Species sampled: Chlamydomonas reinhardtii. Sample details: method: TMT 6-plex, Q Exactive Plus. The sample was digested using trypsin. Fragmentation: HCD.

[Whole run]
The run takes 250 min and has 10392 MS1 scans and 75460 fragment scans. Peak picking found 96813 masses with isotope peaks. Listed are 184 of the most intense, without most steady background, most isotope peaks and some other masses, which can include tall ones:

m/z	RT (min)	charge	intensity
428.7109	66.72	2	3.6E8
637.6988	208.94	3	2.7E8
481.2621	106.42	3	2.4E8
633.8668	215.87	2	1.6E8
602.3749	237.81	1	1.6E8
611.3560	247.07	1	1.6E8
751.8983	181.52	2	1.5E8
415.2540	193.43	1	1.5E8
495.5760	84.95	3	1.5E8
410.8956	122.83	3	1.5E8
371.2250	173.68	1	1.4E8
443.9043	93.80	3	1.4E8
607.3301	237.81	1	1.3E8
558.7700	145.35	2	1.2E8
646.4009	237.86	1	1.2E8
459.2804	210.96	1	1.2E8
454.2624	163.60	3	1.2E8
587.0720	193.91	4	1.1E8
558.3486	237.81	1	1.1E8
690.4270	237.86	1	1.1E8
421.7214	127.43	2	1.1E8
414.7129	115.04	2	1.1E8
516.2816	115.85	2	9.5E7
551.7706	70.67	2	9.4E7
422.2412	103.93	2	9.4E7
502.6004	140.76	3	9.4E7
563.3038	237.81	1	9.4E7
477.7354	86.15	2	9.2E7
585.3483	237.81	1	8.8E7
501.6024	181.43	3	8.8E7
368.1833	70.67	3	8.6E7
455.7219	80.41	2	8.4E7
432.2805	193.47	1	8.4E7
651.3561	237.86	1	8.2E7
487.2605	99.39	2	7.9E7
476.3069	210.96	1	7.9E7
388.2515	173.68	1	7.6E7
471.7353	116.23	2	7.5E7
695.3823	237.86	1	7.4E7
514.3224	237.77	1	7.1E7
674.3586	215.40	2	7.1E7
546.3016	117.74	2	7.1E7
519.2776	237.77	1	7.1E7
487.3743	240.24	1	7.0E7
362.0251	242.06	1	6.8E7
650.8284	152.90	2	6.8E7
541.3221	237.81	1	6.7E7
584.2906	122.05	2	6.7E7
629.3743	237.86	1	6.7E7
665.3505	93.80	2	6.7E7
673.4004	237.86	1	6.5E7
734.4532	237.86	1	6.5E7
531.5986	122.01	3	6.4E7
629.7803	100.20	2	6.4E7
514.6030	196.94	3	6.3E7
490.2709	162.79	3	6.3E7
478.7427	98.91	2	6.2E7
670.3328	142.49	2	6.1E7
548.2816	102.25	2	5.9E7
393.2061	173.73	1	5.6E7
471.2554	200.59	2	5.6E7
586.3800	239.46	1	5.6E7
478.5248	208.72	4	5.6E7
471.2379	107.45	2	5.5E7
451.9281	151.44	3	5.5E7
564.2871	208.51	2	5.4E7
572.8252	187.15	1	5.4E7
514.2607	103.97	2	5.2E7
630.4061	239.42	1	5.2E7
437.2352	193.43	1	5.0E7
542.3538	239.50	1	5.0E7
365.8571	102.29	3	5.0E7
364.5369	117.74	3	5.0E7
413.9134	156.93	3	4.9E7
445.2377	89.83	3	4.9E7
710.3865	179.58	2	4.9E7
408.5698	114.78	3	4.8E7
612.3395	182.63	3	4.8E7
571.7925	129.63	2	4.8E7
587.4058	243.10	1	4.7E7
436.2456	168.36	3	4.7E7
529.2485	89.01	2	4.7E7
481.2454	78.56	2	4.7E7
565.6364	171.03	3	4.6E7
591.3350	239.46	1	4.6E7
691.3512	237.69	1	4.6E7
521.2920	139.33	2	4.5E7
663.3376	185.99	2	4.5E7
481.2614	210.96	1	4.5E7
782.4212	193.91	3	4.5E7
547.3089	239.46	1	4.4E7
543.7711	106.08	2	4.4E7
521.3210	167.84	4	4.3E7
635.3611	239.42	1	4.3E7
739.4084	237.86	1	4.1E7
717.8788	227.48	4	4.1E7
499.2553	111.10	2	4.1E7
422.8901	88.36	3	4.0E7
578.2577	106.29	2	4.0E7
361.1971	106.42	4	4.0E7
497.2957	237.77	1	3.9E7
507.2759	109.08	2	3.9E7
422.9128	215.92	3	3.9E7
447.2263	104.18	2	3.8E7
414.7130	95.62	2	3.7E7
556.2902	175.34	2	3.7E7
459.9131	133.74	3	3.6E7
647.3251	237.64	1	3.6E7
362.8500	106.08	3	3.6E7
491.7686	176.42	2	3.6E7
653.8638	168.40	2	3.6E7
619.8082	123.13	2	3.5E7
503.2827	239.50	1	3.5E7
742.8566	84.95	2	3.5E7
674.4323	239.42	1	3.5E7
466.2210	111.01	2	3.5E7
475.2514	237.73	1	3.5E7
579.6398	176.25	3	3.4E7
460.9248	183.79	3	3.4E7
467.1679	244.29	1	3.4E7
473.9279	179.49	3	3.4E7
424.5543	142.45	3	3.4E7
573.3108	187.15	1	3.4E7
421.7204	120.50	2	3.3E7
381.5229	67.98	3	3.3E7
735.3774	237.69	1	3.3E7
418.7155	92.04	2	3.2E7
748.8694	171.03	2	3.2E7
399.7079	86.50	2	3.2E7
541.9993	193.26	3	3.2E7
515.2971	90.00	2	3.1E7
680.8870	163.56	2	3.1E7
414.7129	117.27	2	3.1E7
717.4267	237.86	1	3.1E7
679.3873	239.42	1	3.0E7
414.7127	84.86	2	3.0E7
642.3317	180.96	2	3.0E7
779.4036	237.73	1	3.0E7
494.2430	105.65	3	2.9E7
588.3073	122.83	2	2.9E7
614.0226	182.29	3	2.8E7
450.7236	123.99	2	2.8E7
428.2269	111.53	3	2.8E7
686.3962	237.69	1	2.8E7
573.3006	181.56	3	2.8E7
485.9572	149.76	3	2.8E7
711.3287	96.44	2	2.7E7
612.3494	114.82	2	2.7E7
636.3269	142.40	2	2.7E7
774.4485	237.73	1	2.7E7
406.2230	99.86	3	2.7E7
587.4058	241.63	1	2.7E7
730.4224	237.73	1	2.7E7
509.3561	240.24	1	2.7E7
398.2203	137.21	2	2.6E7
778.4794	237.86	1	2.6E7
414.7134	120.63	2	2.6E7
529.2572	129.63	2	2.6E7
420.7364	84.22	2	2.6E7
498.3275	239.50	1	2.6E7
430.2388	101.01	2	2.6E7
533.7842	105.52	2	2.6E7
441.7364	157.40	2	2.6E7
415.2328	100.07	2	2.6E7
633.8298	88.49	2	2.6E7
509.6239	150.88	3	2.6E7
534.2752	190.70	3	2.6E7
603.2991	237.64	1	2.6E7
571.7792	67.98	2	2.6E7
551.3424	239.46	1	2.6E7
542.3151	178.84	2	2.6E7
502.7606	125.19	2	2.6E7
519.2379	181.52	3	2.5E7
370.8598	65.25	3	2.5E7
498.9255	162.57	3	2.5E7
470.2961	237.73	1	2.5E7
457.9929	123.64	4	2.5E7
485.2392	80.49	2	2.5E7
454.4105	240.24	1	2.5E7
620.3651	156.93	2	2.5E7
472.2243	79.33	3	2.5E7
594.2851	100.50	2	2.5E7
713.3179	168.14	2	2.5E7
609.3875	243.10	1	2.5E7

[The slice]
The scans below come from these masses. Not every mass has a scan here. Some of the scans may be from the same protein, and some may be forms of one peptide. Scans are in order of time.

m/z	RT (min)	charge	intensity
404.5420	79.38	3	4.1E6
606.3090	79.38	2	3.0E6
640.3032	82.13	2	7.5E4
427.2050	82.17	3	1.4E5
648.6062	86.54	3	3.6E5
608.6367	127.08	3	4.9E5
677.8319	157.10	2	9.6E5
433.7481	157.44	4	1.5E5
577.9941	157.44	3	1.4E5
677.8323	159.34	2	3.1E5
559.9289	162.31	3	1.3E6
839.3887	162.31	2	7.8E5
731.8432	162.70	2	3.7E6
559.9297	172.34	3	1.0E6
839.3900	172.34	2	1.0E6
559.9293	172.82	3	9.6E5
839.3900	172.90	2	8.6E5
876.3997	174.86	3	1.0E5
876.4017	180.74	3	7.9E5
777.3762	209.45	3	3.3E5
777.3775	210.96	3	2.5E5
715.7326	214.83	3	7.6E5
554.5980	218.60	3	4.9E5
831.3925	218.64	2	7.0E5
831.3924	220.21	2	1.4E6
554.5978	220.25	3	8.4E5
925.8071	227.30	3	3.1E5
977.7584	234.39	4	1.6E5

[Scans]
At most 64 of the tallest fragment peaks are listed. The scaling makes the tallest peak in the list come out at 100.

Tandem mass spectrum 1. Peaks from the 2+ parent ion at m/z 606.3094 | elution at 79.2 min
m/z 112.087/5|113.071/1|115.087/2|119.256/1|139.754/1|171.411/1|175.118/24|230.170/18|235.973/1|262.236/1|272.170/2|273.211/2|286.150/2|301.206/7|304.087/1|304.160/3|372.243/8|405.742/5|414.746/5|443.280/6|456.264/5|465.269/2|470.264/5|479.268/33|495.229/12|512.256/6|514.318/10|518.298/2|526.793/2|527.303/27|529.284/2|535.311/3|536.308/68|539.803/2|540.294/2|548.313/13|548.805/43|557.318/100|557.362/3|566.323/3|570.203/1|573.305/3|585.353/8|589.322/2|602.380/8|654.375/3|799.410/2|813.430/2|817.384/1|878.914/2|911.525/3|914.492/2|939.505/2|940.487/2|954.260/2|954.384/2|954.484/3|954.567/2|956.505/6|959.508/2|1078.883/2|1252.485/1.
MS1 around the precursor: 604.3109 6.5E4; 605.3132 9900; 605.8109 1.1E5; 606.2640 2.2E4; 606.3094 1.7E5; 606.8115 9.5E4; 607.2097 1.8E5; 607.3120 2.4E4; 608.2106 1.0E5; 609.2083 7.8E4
Proposed peptides:
1. [+229.1629]-AAAAAS[+79.9663]RER - 99%
Protein: Uncharacterized protein (CHLRE_01g034500v5, A0A2K3E742)
Interpreted peaks:
- y1, 175.118
- y2, 304.160
- b1, 301.206
- b2, 372.243
- b3, 443.280
- b4, 514.318
- b5, 585.353
- y2-18, 286.150
- y4-98, 529.284
- y8-98, 813.430
- b6-98, 654.375
- b7-98^2, 405.742
- b8-98^2, 470.264
- a1, 273.211
- a5, 557.362
- parent-98^2, 557.318
- immonium R-17, 112.087
- whole tag, 230.170

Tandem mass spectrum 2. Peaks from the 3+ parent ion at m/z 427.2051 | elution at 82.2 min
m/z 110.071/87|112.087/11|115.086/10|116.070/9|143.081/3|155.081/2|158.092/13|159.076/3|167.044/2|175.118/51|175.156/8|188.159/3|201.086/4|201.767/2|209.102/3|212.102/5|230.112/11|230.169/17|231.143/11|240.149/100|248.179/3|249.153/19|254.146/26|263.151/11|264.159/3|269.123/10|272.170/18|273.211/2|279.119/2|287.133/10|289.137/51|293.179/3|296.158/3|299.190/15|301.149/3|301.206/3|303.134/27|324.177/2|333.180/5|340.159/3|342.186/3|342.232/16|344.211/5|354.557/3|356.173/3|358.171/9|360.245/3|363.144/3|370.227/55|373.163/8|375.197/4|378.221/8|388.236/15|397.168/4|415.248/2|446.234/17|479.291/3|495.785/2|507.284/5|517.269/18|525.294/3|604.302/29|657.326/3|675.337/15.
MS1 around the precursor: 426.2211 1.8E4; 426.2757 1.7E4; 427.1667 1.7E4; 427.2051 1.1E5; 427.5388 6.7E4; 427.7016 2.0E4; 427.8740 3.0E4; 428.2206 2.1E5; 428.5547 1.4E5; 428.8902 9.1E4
Proposed peptides:
1. [+229.1629]-S[+79.9663]AHASAAAER - 99%
Protein: Uncharacterized protein (CHLRE_01g034500v5, A0A2K3E742)
Interpreted peaks:
- y1, 175.118
- y3, 375.197
- y4, 446.234
- y5, 517.269
- y6, 604.302
- y7, 675.337
- b1, 397.168
- b3^2, 303.134
- y1-17, 158.092
- y2-17, 287.133
- y3-17, 358.171
- y7-18, 657.326
- b2-98, 370.227
- b3-98, 507.284
- b3-98^2, 254.146
- b5-98^2, 333.180
- b5-18^2, 373.163
- internal AA-28, 115.086
- internal AA, 143.081
- internal AS, 159.076
- internal AE, 201.086
- internal AH, 209.102
- internal ASA-18, 212.102
- internal ASA, 230.112
- internal ASAA, 301.149
- immonium H, 110.071
- immonium R-17, 112.087
- whole tag, 230.169

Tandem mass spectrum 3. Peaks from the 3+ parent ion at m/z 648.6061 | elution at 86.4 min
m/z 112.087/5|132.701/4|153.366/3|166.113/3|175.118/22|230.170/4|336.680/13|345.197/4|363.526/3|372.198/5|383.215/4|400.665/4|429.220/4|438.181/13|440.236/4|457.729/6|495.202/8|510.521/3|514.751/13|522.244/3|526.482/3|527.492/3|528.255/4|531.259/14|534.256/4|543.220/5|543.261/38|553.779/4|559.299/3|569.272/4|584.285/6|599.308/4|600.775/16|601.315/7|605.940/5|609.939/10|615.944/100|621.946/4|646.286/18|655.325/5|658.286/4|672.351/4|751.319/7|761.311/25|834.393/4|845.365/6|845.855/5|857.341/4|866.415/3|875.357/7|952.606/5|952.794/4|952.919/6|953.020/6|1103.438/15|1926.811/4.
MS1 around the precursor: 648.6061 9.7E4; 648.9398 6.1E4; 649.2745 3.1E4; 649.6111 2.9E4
Proposed peptides:
1. [+229.1629]-DGEDDGGGGGGAAGS[+79.9663]GSRR - 50%
2. [+229.1629]-DGEDDGGGGGGAAGSGS[+79.9663]RR - 45%
Localization is not certain.
Protein: Uncharacterized protein (CHLRE_05g238260v5, A0A2K3DSY9)
Interpreted peaks (first sequence):
- y1, 175.118
- y2^2, 166.113
- b1, 345.197
- b3, 531.259
- b4, 646.286
- b5, 761.311
- b7, 875.357
- b11, 1103.438
- y6-98, 601.315
- y7-98, 672.351
- y7-98^2, 336.680
- y8-98^2, 372.198
- y10-98^2, 429.220
- y11-98^2, 457.729
- y13-98^2, 514.751
- y14-98^2, 543.261
- y15-98^2, 600.775
- y16-98^2, 658.286
- y18-98^2, 751.319
- b7-18, 857.341
- parent-98^3, 615.944
- immonium R-17, 112.087
- whole tag, 230.170

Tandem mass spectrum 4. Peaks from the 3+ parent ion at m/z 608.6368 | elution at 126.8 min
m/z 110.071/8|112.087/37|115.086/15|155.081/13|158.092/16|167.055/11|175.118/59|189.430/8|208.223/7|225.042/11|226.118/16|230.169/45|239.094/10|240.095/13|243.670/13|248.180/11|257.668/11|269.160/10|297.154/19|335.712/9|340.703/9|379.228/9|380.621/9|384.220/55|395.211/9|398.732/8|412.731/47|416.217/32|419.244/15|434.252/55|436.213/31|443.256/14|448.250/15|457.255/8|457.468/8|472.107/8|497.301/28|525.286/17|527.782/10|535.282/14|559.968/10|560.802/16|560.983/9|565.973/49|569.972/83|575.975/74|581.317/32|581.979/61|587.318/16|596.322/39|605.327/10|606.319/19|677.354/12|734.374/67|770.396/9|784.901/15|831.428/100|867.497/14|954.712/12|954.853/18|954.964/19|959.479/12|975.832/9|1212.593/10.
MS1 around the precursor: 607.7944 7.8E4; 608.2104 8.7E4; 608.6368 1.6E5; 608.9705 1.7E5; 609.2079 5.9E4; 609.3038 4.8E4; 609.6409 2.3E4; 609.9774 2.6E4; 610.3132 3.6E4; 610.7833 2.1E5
Proposed peptides:
1. [+229.1629]-QRPS[+79.9663]SGAPGAAVSSSR - 70%
2. [+229.1629]-QRPSS[+79.9663]GAPGAAVSSSR - 30%
Localization is not certain.
Protein: Uncharacterized protein (CHLRE_01g034500v5, A0A2K3E742)
Interpreted peaks (first sequence):
- y1, 175.118
- y4, 436.213
- y5, 535.282
- y6, 606.319
- y7, 677.354
- y8, 734.374
- y9, 831.428
- y9^2, 416.217
- y11, 959.479
- b2^2, 257.668
- y1-17, 158.092
- y14-98, 1212.593
- b2-17, 497.301
- b4-98^2, 340.703
- b5-98^2, 384.220
- b6-98^2, 412.731
- b7-98^2, 448.250
- b9-98^2, 525.286
- b10-98^2, 560.802
- b11-98^2, 596.322
- parent-98^3, 575.975
- internal PG, 155.081
- internal GAP, 226.118
- internal APGA, 297.154
- immonium R-17, 112.087
- whole tag, 230.169

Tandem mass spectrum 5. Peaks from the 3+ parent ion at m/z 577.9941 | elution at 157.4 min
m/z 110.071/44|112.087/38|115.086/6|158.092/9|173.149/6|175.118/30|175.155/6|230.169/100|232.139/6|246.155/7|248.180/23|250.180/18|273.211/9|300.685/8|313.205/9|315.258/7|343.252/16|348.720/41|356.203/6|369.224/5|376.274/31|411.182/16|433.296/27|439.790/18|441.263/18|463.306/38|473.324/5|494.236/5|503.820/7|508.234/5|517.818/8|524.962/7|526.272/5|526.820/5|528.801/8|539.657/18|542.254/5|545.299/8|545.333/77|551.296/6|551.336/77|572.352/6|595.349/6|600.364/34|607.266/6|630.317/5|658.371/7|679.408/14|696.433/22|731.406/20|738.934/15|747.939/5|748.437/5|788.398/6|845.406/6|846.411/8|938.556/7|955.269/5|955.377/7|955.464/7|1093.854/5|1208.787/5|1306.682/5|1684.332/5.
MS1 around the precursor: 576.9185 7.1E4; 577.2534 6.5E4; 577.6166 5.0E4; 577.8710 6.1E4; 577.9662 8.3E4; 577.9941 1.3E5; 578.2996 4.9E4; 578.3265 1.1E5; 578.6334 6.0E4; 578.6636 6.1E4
Proposed peptides:
1. [+229.1629]-LRQS[+79.9663]PLQHSK[+229.1629] - 99%
Protein: Protein kinase domain-containing protein (CHLRE_17g700133v5, A0A2K3CNV4)
Interpreted peaks:
- y1, 376.274
- y2, 463.306
- y3, 600.364
- y3^2, 300.685
- y6, 938.556
- b1, 343.252
- b2^2, 250.180
- y4-17^2, 356.203
- b4-98, 696.433
- b4-98^2, 348.720
- b7-98^2, 517.818
- a1, 315.258
- parent-98^3, 545.333
- immonium H, 110.071
- immonium R-17, 112.087
- whole tag, 230.169

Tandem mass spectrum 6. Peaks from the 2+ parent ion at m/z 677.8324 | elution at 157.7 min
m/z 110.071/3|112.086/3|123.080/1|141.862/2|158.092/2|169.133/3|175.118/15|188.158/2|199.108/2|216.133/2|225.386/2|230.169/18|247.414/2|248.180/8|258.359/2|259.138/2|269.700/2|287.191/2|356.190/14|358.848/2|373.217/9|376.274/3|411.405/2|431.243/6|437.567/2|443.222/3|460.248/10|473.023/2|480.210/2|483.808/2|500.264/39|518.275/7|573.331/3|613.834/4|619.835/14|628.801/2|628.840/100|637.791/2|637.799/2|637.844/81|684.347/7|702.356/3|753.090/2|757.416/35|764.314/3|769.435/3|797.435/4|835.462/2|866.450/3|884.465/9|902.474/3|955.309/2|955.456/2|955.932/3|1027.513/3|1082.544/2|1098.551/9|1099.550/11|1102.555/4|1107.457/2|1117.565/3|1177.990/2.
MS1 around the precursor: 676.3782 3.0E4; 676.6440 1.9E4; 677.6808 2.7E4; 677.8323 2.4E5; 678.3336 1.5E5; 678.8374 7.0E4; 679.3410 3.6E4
Proposed peptides:
1. [+229.1629]-GSGS[+79.9663]PSLSPTR - 98%
Protein: Uncharacterized protein (CHLRE_01g034500v5, A0A2K3E742)
Interpreted peaks:
- y1, 175.118
- y3, 373.217
- y4, 460.248
- y5, 573.331
- y7, 757.416
- b1, 287.191
- b3, 431.243
- y1-17, 158.092
- y2-17, 259.138
- y3-17, 356.190
- y4-17, 443.222
- b4-98, 500.264
- b6-98, 684.347
- b6-18, 764.314
- b7-98, 797.435
- b8-98, 884.465
- parent-98^2, 628.840
- internal PT, 199.108
- immonium R-17, 112.086
- whole tag, 230.169

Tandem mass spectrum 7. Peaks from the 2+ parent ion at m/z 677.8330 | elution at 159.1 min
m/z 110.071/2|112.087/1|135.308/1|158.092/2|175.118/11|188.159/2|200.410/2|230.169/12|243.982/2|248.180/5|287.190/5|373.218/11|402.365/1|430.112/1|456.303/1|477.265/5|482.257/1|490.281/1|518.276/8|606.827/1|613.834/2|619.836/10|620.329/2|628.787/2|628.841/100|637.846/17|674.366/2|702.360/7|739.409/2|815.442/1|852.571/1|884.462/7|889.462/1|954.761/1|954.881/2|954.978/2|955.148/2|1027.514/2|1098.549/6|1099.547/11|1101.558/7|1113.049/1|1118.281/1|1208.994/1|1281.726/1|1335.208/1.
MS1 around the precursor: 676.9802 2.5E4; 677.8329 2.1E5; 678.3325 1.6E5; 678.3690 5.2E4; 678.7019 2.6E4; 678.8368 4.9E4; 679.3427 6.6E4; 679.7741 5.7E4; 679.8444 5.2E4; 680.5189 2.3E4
The same precursor as scan 6. A modification may sit on another residue here, which would move the fragments between the two sites. Recurring here: that scan's b1, y1 and y3.
Proposed peptides:
1. [+229.1629]-GSGSPSLS[+79.9663]PTR - 99%
Protein: Uncharacterized protein (CHLRE_01g034500v5, A0A2K3E742)
Interpreted peaks:
- y1, 175.118
- y3, 373.218
- b1, 287.190
- b4, 518.276
- b6, 702.360
- b7, 815.442
- y1-17, 158.092
- y7-98, 739.409
- b8-98, 884.462
- a4, 490.281
- a6, 674.366
- parent-98^2, 628.841
- immonium R-17, 112.087
- whole tag, 230.169

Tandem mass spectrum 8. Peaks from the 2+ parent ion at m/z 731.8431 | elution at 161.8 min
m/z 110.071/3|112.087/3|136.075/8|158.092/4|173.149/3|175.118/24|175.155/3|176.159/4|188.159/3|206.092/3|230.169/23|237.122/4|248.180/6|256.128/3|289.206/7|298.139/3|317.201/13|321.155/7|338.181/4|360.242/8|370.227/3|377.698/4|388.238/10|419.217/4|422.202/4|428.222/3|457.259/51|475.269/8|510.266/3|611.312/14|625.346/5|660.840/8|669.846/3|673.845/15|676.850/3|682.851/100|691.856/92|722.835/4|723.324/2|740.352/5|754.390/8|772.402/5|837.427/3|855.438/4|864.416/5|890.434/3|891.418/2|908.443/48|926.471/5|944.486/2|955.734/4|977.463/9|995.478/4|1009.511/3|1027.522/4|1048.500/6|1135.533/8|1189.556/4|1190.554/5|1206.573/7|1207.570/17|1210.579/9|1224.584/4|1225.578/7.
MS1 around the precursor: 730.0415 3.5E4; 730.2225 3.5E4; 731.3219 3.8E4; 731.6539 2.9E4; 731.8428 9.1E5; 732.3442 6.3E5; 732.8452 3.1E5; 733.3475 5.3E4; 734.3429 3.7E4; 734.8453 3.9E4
Proposed peptides:
1. [+229.1629]-SAS[+79.9663]PAETATYR - 99%
Protein: Uncharacterized protein (CHLRE_01g034500v5, A0A2K3E742)
Interpreted peaks:
- y1, 175.118
- y2, 338.181
- y4, 510.266
- y5, 611.312
- y6, 740.352
- y8, 908.443
- b1, 317.201
- b2, 388.238
- b5, 723.324
- y1-17, 158.092
- y2-17, 321.155
- y3-17, 422.202
- y8-18, 890.434
- y8-17, 891.418
- y9-98, 977.463
- y10-98, 1048.500
- b2-18, 370.227
- b3-98, 457.259
- b5-98, 625.346
- b6-98, 754.390
- b7-98, 855.438
- b8-98, 926.471
- b9-98, 1027.522
- a1, 289.206
- a2, 360.242
- parent-98^2, 682.851
- parent-18^2, 722.835
- internal PAE, 298.139
- immonium R-17, 112.087
- immonium Y, 136.075
- whole tag, 230.169

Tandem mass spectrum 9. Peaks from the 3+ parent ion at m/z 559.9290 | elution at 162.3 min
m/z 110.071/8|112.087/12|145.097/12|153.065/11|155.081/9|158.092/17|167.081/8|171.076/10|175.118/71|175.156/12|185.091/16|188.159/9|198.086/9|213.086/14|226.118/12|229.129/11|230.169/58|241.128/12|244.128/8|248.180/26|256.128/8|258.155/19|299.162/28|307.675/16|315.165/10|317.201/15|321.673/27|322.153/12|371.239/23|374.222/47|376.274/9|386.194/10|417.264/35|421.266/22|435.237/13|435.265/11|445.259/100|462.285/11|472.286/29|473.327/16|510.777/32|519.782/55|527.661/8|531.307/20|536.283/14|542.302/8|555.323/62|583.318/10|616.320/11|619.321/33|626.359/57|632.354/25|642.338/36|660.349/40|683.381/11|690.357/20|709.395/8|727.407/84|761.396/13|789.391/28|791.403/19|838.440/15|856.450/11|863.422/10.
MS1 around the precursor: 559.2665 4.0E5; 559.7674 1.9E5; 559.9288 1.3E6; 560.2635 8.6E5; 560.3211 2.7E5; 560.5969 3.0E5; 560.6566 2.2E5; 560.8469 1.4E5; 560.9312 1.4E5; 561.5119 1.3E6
Proposed peptides:
1. [+229.1629]-SGANTETAT[+79.9663]TLM[+15.9949]R - 95%
Protein: Uncharacterized protein (CHLRE_11g468850v5, A0A2K3D882)
Interpreted peaks:
- y1, 175.118
- y2, 322.153
- y3, 435.237
- y4, 536.283
- b1, 317.201
- b2, 374.222
- b3, 445.259
- b5, 660.349
- b6, 789.391
- y1-17, 158.092
- y2-64, 258.155
- y2-17^2, 153.065
- y3-64, 371.239
- y4-64, 472.286
- y5-98, 619.321
- y6-98, 690.357
- y7-98, 791.403
- b5-18, 642.338
- a3, 417.264
- a5, 632.354
- a6, 761.396
- immonium R-17, 112.087
- whole tag, 230.169

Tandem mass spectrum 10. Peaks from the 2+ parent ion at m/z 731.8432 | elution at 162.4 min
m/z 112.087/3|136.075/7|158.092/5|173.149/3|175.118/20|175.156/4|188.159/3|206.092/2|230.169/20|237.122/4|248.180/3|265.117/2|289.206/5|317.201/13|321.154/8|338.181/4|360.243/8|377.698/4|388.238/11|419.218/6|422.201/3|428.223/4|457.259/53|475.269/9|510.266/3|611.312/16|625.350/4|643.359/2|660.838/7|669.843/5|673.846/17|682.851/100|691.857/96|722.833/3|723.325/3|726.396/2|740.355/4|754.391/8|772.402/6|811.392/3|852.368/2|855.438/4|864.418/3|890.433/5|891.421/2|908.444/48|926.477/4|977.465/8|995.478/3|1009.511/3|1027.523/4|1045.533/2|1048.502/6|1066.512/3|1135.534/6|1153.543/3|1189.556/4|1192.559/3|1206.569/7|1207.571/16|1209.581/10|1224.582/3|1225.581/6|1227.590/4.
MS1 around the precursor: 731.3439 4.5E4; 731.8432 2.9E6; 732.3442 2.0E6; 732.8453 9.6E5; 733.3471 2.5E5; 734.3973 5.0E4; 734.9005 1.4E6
The same precursor as scan 8. The peaks in common include that scan's b2, b5, y1, y2, y4, y5, y6 and y8.
Proposed peptides:
1. [+229.1629]-SAS[+79.9663]PAETATYR - 99%
Protein: Uncharacterized protein (CHLRE_01g034500v5, A0A2K3E742)
Interpreted peaks:
- y1, 175.118
- y2, 338.181
- y4, 510.266
- y5, 611.312
- y6, 740.355
- y7, 811.392
- y8, 908.444
- b1, 317.201
- b2, 388.238
- b5, 723.325
- b6, 852.368
- y1-17, 158.092
- y2-17, 321.154
- y3-17, 422.201
- y8-18, 890.433
- y8-17, 891.421
- y9-98, 977.465
- y10-98, 1048.502
- b3-98, 457.259
- b5-98, 625.350
- b6-98, 754.391
- b7-98, 855.438
- b8-98, 926.477
- b9-98, 1027.523
- a1, 289.206
- a2, 360.243
- parent-98^2, 682.851
- parent-18^2, 722.833
- internal TY-28, 237.122
- internal TY, 265.117
- immonium R-17, 112.087
- immonium Y, 136.075
- whole tag, 230.169

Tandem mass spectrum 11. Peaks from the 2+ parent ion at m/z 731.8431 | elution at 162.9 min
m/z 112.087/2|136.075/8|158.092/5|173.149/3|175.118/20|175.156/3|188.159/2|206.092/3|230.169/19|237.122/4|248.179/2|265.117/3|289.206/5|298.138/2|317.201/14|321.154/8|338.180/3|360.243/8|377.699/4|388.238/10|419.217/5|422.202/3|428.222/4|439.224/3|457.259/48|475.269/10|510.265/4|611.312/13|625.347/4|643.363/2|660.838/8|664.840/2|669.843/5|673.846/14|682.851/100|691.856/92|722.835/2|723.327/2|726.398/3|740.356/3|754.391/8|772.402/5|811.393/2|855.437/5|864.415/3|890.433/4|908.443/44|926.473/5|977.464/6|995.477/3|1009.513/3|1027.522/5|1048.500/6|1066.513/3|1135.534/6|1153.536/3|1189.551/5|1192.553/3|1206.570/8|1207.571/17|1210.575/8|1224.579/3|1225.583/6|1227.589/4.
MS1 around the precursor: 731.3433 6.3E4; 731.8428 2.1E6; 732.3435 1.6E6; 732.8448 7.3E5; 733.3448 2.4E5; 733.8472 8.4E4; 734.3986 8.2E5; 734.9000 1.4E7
The same precursor as scan 8. Recurring here: scan 8's b2, b5, y1, y2, y4, y5, y6 and y8.
Proposed peptides:
1. [+229.1629]-SAS[+79.9663]PAETATYR - 99%
Protein: Uncharacterized protein (CHLRE_01g034500v5, A0A2K3E742)
Interpreted peaks:
- y1, 175.118
- y2, 338.180
- y3, 439.224
- y4, 510.265
- y5, 611.312
- y6, 740.356
- y7, 811.393
- y8, 908.443
- b1, 317.201
- b2, 388.238
- b5, 723.327
- y1-17, 158.092
- y2-17, 321.154
- y3-17, 422.202
- y8-18, 890.433
- y9-98, 977.464
- y10-98, 1048.500
- b3-98, 457.259
- b5-98, 625.347
- b6-98, 754.391
- b7-98, 855.437
- b8-98, 926.473
- b9-98, 1027.522
- a1, 289.206
- a2, 360.243
- parent-98^2, 682.851
- parent-18^2, 722.835
- internal TY-28, 237.122
- internal TY, 265.117
- internal PAE, 298.138
- immonium R-17, 112.087
- immonium Y, 136.075
- whole tag, 230.169

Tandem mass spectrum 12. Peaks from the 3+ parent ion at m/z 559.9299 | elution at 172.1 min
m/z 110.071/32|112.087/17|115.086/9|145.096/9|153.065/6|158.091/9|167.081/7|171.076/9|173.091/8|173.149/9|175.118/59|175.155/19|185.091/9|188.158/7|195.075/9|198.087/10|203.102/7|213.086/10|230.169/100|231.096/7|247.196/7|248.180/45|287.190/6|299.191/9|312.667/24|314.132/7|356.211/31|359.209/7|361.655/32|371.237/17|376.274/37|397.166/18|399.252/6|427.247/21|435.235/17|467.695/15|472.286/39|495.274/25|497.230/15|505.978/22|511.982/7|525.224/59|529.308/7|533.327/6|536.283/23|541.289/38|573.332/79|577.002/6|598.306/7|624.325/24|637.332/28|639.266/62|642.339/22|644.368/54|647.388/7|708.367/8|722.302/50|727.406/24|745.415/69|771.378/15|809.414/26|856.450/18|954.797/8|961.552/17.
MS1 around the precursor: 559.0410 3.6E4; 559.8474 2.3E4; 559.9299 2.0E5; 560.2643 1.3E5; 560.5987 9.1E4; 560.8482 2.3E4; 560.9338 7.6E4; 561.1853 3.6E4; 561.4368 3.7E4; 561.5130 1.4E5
The same precursor as scan 9, but 10 min later. A modification may sit on another residue here, which would move the fragments between the two sites. The peaks in common include that scan's y1, y3 and y4.
Proposed peptides:
1. [+229.1629]-S[+79.9663]GANTETATTLM[+15.9949]R - 99%
Protein: Uncharacterized protein (CHLRE_11g468850v5, A0A2K3D882)
Interpreted peaks:
- y1, 175.118
- y3, 435.235
- y4, 536.283
- y5, 637.332
- y6, 708.367
- y7, 809.414
- b1, 397.166
- b3, 525.224
- b4, 639.266
- y1-17, 158.091
- y2-17^2, 153.065
- y3-64, 371.237
- y4-64, 472.286
- y5-64, 573.332
- y6-64, 644.368
- y7-64, 745.415
- b2-98, 356.211
- b3-98, 427.247
- b4-98, 541.289
- b5-98, 642.339
- b5-18, 722.302
- b6-98, 771.378
- a3, 497.230
- immonium R-17, 112.087
- whole tag, 230.169

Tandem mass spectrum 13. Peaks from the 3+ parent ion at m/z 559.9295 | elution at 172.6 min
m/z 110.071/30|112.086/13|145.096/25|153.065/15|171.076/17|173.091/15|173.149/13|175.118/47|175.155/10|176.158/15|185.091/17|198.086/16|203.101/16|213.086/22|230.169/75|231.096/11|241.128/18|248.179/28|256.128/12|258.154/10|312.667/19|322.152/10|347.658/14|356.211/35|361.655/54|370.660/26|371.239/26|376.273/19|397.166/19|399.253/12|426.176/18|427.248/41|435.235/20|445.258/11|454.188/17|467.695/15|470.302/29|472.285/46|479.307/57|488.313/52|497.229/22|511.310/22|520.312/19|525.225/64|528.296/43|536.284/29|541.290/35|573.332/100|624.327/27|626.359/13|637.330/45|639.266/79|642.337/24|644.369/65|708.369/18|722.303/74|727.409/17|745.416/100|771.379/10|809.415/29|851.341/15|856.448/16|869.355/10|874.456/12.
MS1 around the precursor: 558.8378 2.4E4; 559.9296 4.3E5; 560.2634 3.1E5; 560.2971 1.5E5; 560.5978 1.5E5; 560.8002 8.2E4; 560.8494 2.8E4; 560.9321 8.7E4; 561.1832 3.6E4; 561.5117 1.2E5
The same precursor as scan 12. Recurring here: scan 12's b3, b4, y1, y3, y4, y5, y6 and y7.
Proposed peptides:
1. [+229.1629]-S[+79.9663]GANTETATTLM[+15.9949]R - 99%
Protein: Uncharacterized protein (CHLRE_11g468850v5, A0A2K3D882)
Interpreted peaks:
- y1, 175.118
- y2, 322.152
- y3, 435.235
- y4, 536.284
- y5, 637.330
- y6, 708.369
- y7, 809.415
- b1, 397.166
- b2, 454.188
- b3, 525.225
- b4, 639.266
- b6, 869.355
- y2-64, 258.154
- y2-17^2, 153.065
- y3-64, 371.239
- y4-64, 472.285
- y5-64, 573.332
- y6-64, 644.369
- y7-64, 745.416
- y8-64, 874.456
- b2-98, 356.211
- b3-98, 427.248
- b4-98, 541.290
- b5-98, 642.337
- b5-18, 722.303
- b6-98, 771.379
- b6-18, 851.341
- a3, 497.229
- immonium R-17, 112.086
- whole tag, 230.169

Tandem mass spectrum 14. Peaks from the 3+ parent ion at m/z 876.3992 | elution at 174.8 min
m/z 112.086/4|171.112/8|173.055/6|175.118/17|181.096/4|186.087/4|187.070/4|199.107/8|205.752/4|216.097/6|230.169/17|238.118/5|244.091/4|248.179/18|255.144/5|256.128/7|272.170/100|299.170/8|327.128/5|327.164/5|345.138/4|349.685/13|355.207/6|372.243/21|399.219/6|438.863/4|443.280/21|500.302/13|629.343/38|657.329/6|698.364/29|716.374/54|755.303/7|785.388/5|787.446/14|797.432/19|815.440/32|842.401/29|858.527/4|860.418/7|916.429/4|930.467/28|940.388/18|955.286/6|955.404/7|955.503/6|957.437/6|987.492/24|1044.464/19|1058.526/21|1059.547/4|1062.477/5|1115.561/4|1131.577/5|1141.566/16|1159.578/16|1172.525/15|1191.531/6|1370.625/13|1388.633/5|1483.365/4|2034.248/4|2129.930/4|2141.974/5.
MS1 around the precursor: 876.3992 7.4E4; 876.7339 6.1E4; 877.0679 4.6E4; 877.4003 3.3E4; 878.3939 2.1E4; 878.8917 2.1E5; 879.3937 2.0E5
Proposed peptides:
1. [+229.1629]-AAAGESVDGATPTGASDGGASSQT[+79.9663]PR - 95%
Protein: Uncharacterized protein (CHLRE_01g034500v5, A0A2K3E742)
Interpreted peaks:
- y1, 175.118
- y2, 272.170
- y6, 755.303
- y9, 940.388
- b2, 372.243
- b3, 443.280
- b4, 500.302
- b5, 629.343
- b6, 716.374
- b7, 815.440
- b8, 930.467
- b9, 987.492
- b10, 1058.526
- b11, 1159.578
- y2-17, 255.144
- y3-98, 355.207
- y6-98, 657.329
- y8-98, 785.388
- y9-98, 842.401
- y10-98, 957.437
- y11-98, 1044.464
- y13-98, 1172.525
- y15-98, 1370.625
- b6-18, 698.364
- b7-18, 797.432
- b11-18, 1141.566
- a7, 787.446
- a11, 1131.577
- internal TP-28, 171.112
- internal DG, 173.055
- internal TP-18, 181.096
- internal GGA, 186.087
- internal GE, 187.070
- internal TP, 199.107
- internal SQ, 216.097
- internal PTG-18, 238.118
- internal DGA, 244.091
- internal PTG, 256.128
- internal GATP, 327.164
- internal AGES, 345.138
- immonium R-17, 112.086
- whole tag, 230.169

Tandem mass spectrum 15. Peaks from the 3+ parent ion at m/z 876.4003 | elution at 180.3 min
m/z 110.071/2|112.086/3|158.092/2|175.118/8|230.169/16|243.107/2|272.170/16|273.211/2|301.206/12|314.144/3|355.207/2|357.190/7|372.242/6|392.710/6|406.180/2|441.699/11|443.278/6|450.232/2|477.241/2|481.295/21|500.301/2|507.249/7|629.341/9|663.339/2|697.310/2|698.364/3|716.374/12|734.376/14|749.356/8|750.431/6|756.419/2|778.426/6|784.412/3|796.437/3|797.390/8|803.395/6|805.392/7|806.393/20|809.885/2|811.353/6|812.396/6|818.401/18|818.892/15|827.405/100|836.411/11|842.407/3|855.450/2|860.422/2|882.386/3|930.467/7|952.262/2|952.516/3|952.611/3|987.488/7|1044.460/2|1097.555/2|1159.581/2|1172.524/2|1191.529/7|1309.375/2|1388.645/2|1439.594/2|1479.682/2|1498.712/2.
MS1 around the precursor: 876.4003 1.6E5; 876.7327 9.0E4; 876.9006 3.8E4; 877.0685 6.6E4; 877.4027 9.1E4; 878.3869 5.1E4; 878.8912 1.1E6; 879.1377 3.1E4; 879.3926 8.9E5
The same precursor as scan 14, but 6 min later. A modification may sit on another residue here, which would move the fragments between the two sites. Recurring here: scan 14's b4, b5, b6, b8, b9, b11, y1 and y2.
Proposed peptides:
1. [+229.1629]-AAAGESVDGATPTGAS[+79.9663]DGGASSQTPR - 80%
2. [+229.1629]-AAAGESVDGAT[+79.9663]PTGASDGGASSQTPR - 5%
3. [+229.1629]-AAAGESVDGATPTGASDGGASSQT[+79.9663]PR - 5%
Localization is not certain.
Protein: Uncharacterized protein (CHLRE_01g034500v5, A0A2K3E742)
Interpreted peaks (first sequence):
- y1, 175.118
- y2, 272.170
- y8, 803.395
- y9, 860.422
- b1, 301.206
- b2, 372.242
- b3, 443.278
- b4, 500.301
- b5, 629.341
- b6, 716.374
- b8, 930.467
- b9, 987.488
- b11, 1159.581
- y1-17, 158.092
- y3-18, 355.207
- y9-18, 842.407
- y11-98, 1044.460
- y13-98, 1172.524
- b6-18, 698.364
- a1, 273.211
- immonium R-17, 112.086
- whole tag, 230.169

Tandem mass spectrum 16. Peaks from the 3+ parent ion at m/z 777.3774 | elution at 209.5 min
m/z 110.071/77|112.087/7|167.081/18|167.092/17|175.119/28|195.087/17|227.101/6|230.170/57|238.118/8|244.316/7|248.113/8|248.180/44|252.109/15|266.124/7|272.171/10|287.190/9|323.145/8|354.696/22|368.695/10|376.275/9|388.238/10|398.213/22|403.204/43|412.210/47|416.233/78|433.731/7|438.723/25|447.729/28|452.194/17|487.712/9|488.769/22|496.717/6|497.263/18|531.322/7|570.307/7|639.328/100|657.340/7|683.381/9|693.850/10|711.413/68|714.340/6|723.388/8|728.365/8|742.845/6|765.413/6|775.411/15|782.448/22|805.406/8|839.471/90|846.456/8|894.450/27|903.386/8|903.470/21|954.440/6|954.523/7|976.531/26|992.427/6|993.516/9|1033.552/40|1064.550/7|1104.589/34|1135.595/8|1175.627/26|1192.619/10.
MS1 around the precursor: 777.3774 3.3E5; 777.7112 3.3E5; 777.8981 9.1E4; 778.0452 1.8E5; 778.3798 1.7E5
Proposed peptides:
1. [+229.1629]-GEPGS[+79.9663]PSAVAAGHGAPM[+15.9949]LATAR - 75%
2. [+229.1629]-GEPGSPS[+79.9663]AVAAGHGAPM[+15.9949]LATAR - 20%
Localization is not certain.
Protein: Uncharacterized protein (CHLRE_01g034500v5, A0A2K3E742)
Interpreted peaks (first sequence):
- y1, 175.119
- y5, 531.322
- y7, 775.411
- y8, 846.456
- y9, 903.470
- b1, 287.190
- b2, 416.233
- b4, 570.307
- b8, 992.427
- b14^2, 742.845
- y7-64, 711.413
- y8-64, 782.448
- y9-64, 839.471
- y10-64, 976.531
- y11-64, 1033.552
- y12-64, 1104.589
- y13-64, 1175.627
- b5-98, 639.328
- b7-18, 903.386
- b8-98, 894.450
- b9-98, 993.516
- b10-98, 1064.550
- b11-98, 1135.595
- b12-98, 1192.619
- b14-98^2, 693.850
- a2, 388.238
- internal GHG, 252.109
- internal AGH, 266.124
- internal AGHG, 323.145
- immonium H, 110.071
- immonium R-17, 112.087
- whole tag, 230.170

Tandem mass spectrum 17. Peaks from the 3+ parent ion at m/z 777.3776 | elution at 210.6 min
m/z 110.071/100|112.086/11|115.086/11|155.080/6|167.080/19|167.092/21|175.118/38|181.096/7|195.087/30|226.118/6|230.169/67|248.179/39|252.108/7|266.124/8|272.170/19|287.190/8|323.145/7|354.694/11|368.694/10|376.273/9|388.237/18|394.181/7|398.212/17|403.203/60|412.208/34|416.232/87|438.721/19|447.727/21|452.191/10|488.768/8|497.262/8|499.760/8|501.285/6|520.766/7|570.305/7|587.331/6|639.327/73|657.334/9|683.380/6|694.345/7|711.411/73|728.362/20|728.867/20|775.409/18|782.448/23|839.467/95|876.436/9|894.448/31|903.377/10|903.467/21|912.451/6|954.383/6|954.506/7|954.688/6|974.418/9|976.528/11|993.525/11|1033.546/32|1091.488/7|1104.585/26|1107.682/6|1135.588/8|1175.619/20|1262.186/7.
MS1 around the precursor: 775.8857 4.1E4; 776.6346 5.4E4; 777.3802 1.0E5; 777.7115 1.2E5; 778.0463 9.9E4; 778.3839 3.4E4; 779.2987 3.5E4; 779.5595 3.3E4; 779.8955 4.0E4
Proposed peptides:
1. [+229.1629]-GEPGS[+79.9663]PSAVAAGHGAPM[+15.9949]LATAR - 95%
2. [+229.1629]-GEPGSPS[+79.9663]AVAAGHGAPM[+15.9949]LATAR - 5%
Localization is not certain.
Protein: Uncharacterized protein (CHLRE_01g034500v5, A0A2K3E742)
Interpreted peaks (first sequence):
- y1, 175.118
- y7, 775.409
- y9, 903.467
- y10^2, 520.766
- b1, 287.190
- b2, 416.232
- b4, 570.305
- b9, 1091.488
- y7-64, 711.411
- y8-64, 782.448
- y9-64, 839.467
- y10-64, 976.528
- y10-64^2, 488.768
- y11-64, 1033.546
- y12-64, 1104.585
- y13-64, 1175.619
- b5-98, 639.327
- b7-18, 903.377
- b8-98, 894.448
- b8-18, 974.418
- b11-98, 1135.588
- a2, 388.237
- internal GAP, 226.118
- internal GHG, 252.108
- internal AGH, 266.124
- internal AGHG, 323.145
- immonium H, 110.071
- immonium R-17, 112.086
- whole tag, 230.169

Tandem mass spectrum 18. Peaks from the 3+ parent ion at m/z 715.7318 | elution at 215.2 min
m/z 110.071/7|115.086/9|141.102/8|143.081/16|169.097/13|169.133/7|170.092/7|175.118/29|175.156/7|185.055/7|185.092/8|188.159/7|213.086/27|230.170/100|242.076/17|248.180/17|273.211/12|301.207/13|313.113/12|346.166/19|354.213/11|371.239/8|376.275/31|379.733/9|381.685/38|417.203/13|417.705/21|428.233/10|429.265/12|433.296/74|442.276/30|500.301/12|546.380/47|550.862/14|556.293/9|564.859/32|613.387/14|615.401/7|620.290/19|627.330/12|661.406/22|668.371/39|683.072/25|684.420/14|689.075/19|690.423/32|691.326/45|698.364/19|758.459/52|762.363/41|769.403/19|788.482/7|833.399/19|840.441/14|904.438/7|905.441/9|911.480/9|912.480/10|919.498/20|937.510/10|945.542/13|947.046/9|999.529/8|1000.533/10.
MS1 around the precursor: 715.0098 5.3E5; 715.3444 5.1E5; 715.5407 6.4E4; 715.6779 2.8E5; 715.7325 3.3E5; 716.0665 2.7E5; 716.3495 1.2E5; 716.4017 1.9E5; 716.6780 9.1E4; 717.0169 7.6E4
Proposed peptides:
1. [+229.1629]-AQALASK[+229.1629]PAT[+79.9663]PEAPVR - 95%
2. [+229.1629]-AQALAS[+79.9663]K[+229.1629]PATPEAPVR - 5%
Localization is not certain.
Protein: Uncharacterized protein (CHLRE_01g034500v5, A0A2K3E742)
Interpreted peaks (first sequence):
- y1, 175.118
- y3, 371.239
- y4, 442.276
- y6, 668.371
- b1, 301.207
- b2, 429.265
- b3, 500.301
- b4, 613.387
- b5, 684.420
- b7^2, 564.859
- y3-17, 354.213
- y9-98, 919.498
- b10-98^2, 690.423
- a1, 273.211
- parent-98^3, 683.072
- whole tag, 230.170

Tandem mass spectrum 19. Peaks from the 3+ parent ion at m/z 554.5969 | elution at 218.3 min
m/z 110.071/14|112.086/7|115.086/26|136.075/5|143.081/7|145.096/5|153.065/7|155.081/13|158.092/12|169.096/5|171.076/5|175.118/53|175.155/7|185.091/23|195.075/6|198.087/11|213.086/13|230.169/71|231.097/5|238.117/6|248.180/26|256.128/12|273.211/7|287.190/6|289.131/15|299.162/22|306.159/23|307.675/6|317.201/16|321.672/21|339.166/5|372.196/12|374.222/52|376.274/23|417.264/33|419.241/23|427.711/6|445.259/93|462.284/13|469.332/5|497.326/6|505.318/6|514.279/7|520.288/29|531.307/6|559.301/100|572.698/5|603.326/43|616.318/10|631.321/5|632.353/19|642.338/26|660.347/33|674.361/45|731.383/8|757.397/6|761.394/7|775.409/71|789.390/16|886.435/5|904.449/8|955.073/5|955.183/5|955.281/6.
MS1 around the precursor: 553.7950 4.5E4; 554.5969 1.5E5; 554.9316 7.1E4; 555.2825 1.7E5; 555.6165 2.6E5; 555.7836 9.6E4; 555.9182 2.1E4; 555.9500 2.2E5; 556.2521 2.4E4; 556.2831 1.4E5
Against scan 9, the neutral mass is about 16.00 Da lighter. Shared peaks include scan 9's b1, b2, b3, b5, b6 and y1. Moved by the same mass: that scan's y2 to 306.159, y3 to 419.241, y4 to 520.288.
Proposed peptides:
1. [+229.1629]-SGANTETAT[+79.9663]TLMR - 95%
Protein: Uncharacterized protein (CHLRE_11g468850v5, A0A2K3D882)
Interpreted peaks:
- y1, 175.118
- y2, 306.159
- y3, 419.241
- y4, 520.288
- b1, 317.201
- b2, 374.222
- b3, 445.259
- b4, 559.301
- b5, 660.347
- b6, 789.390
- y1-17, 158.092
- y2-17, 289.131
- y5-98, 603.326
- y6-98, 674.361
- y7-98, 775.409
- y8-98, 904.449
- b5-18, 642.338
- a3, 417.264
- a4, 531.307
- a5, 632.353
- a6, 761.394
- internal TE-18, 213.086
- internal TE, 231.097
- immonium R-17, 112.086
- whole tag, 230.169

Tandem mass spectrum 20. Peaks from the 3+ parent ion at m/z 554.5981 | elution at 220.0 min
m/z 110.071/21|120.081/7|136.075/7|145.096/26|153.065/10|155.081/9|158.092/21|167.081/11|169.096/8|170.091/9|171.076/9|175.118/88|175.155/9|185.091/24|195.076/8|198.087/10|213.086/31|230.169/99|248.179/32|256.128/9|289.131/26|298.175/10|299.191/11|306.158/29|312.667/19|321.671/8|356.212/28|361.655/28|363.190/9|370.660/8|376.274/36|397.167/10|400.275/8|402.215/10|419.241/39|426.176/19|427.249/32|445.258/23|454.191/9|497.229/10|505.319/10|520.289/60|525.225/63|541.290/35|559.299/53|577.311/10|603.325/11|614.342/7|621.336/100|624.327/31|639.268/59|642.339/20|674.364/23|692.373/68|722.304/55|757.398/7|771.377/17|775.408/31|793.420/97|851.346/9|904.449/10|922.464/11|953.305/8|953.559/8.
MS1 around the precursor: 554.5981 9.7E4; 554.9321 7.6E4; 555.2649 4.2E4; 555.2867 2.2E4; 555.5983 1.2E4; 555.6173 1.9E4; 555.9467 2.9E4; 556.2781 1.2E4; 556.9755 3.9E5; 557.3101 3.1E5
Same precursor as scan 19, but 2 min later. A modification may sit on another residue here, which would move the fragments between the two sites. The peaks in common include scan 19's y1, y2, y3 and y4.
Proposed peptides:
1. [+229.1629]-S[+79.9663]GANTETATTLMR - 99%
Protein: Uncharacterized protein (CHLRE_11g468850v5, A0A2K3D882)
Interpreted peaks:
- y1, 175.118
- y2, 306.158
- y3, 419.241
- y4, 520.289
- y5, 621.336
- y6, 692.373
- y7, 793.420
- y8, 922.464
- b1, 397.167
- b2, 454.191
- b3, 525.225
- b4, 639.268
- y1-17, 158.092
- y2-17, 289.131
- y3-17, 402.215
- y5-18, 603.325
- y6-18, 674.364
- y7-18, 775.408
- y8-18, 904.449
- b2-98, 356.212
- b3-98, 427.249
- b4-98, 541.290
- b5-98, 642.339
- b5-18, 722.304
- b6-98, 771.377
- b6-18, 851.346
- a3, 497.229
- whole tag, 230.169

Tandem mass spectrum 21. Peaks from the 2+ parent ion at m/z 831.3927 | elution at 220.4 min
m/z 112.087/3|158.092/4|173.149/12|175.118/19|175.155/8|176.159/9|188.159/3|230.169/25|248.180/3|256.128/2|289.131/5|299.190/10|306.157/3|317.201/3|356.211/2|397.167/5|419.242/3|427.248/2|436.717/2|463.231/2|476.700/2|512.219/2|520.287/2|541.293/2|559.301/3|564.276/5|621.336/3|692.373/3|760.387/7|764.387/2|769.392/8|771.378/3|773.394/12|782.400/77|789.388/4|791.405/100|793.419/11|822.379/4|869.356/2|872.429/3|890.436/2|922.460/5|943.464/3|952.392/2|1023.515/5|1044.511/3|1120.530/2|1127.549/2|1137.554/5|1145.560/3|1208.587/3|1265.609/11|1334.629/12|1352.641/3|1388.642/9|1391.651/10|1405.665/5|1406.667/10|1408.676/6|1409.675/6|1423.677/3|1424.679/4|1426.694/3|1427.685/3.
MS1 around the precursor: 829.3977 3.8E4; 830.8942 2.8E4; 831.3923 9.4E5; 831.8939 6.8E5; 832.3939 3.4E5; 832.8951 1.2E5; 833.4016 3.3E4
Same neutral mass as scan 20, in a different charge state and at about the same time. Recurring here: that scan's y1, y2, y3, y4, y5, y6, y7 and y8.
Proposed peptides:
1. [+229.1629]-S[+79.9663]GANTETATTLMR - 99%
Protein: Uncharacterized protein (CHLRE_11g468850v5, A0A2K3D882)
Interpreted peaks:
- y1, 175.118
- y2, 306.157
- y3, 419.242
- y4, 520.287
- y5, 621.336
- y6, 692.373
- y7, 793.419
- y8, 922.460
- y9, 1023.515
- y10, 1137.554
- y11, 1208.587
- y12, 1265.609
- b1, 397.167
- b6, 869.356
- y1-17, 158.092
- y2-17, 289.131
- y10-17, 1120.530
- b2-98, 356.211
- b3-98, 427.248
- b4-98, 541.293
- b6-98, 771.378
- b7-98, 872.429
- b7-18, 952.392
- b8-98, 943.464
- b9-98, 1044.511
- b10-98, 1145.560
- parent-98^2, 782.400
- parent-18^2, 822.379
- immonium R-17, 112.087
- whole tag, 230.169

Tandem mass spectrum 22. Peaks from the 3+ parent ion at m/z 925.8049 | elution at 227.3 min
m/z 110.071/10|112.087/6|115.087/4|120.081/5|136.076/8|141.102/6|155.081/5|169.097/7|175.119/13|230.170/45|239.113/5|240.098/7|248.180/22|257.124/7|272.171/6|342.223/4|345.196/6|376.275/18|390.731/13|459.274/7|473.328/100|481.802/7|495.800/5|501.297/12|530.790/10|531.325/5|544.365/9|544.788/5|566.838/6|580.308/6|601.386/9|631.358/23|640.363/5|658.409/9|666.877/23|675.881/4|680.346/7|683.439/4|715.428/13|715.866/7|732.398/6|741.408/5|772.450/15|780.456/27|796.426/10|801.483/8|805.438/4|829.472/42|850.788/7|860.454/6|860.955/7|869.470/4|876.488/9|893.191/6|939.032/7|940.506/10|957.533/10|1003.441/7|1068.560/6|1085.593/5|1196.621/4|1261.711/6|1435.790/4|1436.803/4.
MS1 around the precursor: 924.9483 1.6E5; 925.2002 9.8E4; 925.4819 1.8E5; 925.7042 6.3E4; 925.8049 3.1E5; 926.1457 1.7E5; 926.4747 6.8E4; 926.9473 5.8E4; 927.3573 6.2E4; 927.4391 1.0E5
Proposed peptides:
1. [+229.1629]-DRPIS[+79.9663]PLAAEAMQQQGGGGGAPK[+229.1629] with an M+1 precursor - 99%
Protein: Protein kinase domain-containing protein (CHLRE_17g700133v5, A0A2K3CNV4)
Interpreted peaks:
- y1, 376.275
- y2, 473.328
- y3, 544.365
- y4, 601.386
- y5, 658.409
- y6, 715.428
- y7, 772.450
- y8, 829.472
- y9, 957.533
- y10, 1085.593
- b1, 345.196
- b2, 501.297
- b7^2, 544.788
- b8^2, 580.308
- b10^2, 680.346
- b11^2, 715.866
- y9-17, 940.506
- y10-17, 1068.560
- y11-17, 1196.621
- b5-98, 780.456
- b5-98^2, 390.731
- b7-98^2, 495.800
- b9-98^2, 566.838
- b10-98, 1261.711
- b10-98^2, 631.358
- b11-98^2, 666.877
- b12-98^2, 732.398
- b13-98^2, 796.426
- b14-98^2, 860.454
- internal AP-28, 141.102
- internal AP, 169.097
- internal QQ, 257.124
- immonium R-17, 112.087
- whole tag, 230.170
- b14-98^2 13C, 860.955

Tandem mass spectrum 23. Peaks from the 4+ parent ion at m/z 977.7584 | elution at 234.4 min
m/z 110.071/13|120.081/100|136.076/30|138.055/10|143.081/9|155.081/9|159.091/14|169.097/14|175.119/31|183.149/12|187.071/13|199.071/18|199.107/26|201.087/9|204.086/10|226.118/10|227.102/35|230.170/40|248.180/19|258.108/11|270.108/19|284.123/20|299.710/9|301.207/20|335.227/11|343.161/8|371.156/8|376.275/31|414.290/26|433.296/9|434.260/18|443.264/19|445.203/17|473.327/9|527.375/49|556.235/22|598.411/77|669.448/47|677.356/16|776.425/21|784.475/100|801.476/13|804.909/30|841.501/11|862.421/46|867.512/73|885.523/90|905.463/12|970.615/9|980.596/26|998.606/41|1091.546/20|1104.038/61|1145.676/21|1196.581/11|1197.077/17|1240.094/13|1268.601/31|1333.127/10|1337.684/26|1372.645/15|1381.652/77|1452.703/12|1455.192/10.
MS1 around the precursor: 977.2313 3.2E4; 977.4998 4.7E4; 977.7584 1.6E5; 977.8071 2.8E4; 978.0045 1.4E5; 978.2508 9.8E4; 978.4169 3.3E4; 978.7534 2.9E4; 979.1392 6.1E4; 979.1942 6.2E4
Proposed peptides: no reliable match

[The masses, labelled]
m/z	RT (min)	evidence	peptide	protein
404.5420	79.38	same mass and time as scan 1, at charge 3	[+229.1629]-AAAAAS[+79.9663]RER	Uncharacterized protein (A0A2K3E742)
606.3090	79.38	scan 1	[+229.1629]-AAAAAS[+79.9663]RER	Uncharacterized protein (A0A2K3E742)
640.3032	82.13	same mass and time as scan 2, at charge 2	[+229.1629]-S[+79.9663]AHASAAAER	Uncharacterized protein (A0A2K3E742)
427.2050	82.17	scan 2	[+229.1629]-S[+79.9663]AHASAAAER	Uncharacterized protein (A0A2K3E742)
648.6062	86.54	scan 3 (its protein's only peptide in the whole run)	[+229.1629]-DGEDDGGGGGGAAGS[+79.9663]GSRR (site uncertain)	Uncharacterized protein (A0A2K3DSY9) (rests on one peptide)
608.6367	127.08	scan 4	[+229.1629]-QRPS[+79.9663]SGAPGAAVSSSR (site uncertain)	Uncharacterized protein (A0A2K3E742)
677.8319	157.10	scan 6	[+229.1629]-GSGS[+79.9663]PSLSPTR	Uncharacterized protein (A0A2K3E742)
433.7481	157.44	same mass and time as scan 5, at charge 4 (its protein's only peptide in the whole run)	[+229.1629]-LRQS[+79.9663]PLQHSK[+229.1629]	Protein kinase domain-containing protein (A0A2K3CNV4) (rests on one peptide)
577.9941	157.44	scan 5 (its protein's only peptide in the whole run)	[+229.1629]-LRQS[+79.9663]PLQHSK[+229.1629]	Protein kinase domain-containing protein (A0A2K3CNV4) (rests on one peptide)
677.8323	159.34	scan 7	[+229.1629]-GSGSPSLS[+79.9663]PTR	Uncharacterized protein (A0A2K3E742)
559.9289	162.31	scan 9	[+229.1629]-SGANTETAT[+79.9663]TLM[+15.9949]R	Uncharacterized protein (A0A2K3D882)
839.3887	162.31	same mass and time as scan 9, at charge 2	[+229.1629]-SGANTETAT[+79.9663]TLM[+15.9949]R	Uncharacterized protein (A0A2K3D882)
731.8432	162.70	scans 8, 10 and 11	[+229.1629]-SAS[+79.9663]PAETATYR	Uncharacterized protein (A0A2K3E742)
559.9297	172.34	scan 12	[+229.1629]-S[+79.9663]GANTETATTLM[+15.9949]R	Uncharacterized protein (A0A2K3D882)
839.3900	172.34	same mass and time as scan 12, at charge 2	[+229.1629]-S[+79.9663]GANTETATTLM[+15.9949]R	Uncharacterized protein (A0A2K3D882)
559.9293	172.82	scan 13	[+229.1629]-S[+79.9663]GANTETATTLM[+15.9949]R	Uncharacterized protein (A0A2K3D882)
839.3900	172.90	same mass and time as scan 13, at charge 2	[+229.1629]-S[+79.9663]GANTETATTLM[+15.9949]R	Uncharacterized protein (A0A2K3D882)
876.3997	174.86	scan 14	[+229.1629]-AAAGESVDGATPTGASDGGASSQT[+79.9663]PR	Uncharacterized protein (A0A2K3E742)
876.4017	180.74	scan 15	[+229.1629]-AAAGESVDGATPTGAS[+79.9663]DGGASSQTPR (site uncertain)	Uncharacterized protein (A0A2K3E742)
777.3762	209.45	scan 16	[+229.1629]-GEPGS[+79.9663]PSAVAAGHGAPM[+15.9949]LATAR (site uncertain)	Uncharacterized protein (A0A2K3E742)
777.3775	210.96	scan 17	[+229.1629]-GEPGS[+79.9663]PSAVAAGHGAPM[+15.9949]LATAR (site uncertain)	Uncharacterized protein (A0A2K3E742)
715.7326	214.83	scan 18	[+229.1629]-AQALASK[+229.1629]PAT[+79.9663]PEAPVR (site uncertain)	Uncharacterized protein (A0A2K3E742)
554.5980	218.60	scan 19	[+229.1629]-SGANTETAT[+79.9663]TLMR	Uncharacterized protein (A0A2K3D882)
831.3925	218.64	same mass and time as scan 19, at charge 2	[+229.1629]-SGANTETAT[+79.9663]TLMR	Uncharacterized protein (A0A2K3D882)
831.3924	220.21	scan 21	[+229.1629]-S[+79.9663]GANTETATTLMR	Uncharacterized protein (A0A2K3D882)
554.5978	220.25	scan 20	[+229.1629]-S[+79.9663]GANTETATTLMR	Uncharacterized protein (A0A2K3D882)
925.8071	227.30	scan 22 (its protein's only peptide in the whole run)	[+229.1629]-DRPIS[+79.9663]PLAAEAMQQQGGGGGAPK[+229.1629] with an M+1 precursor	Protein kinase domain-containing protein (A0A2K3CNV4) (rests on one peptide)
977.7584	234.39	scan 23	unknown	-

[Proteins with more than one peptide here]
- Scans 1, 2, 4, 6, 7, 8, 10, 11, 14, 15, 16, 17 and 18: 8 peptides of Uncharacterized protein (CHLRE_01g034500v5, A0A2K3E742). These scans cover residues 91-99, 313-323, 852-877, 1460-1481, 1491-1501, 1991-2006, 2331-2340 and 3112-3127 of its 4587 residues.
- Scans 5 and 22: 2 peptides of Protein kinase domain-containing protein (CHLRE_17g700133v5, A0A2K3CNV4). These scans cover residues 198-207 and 680-702 of its 733 residues.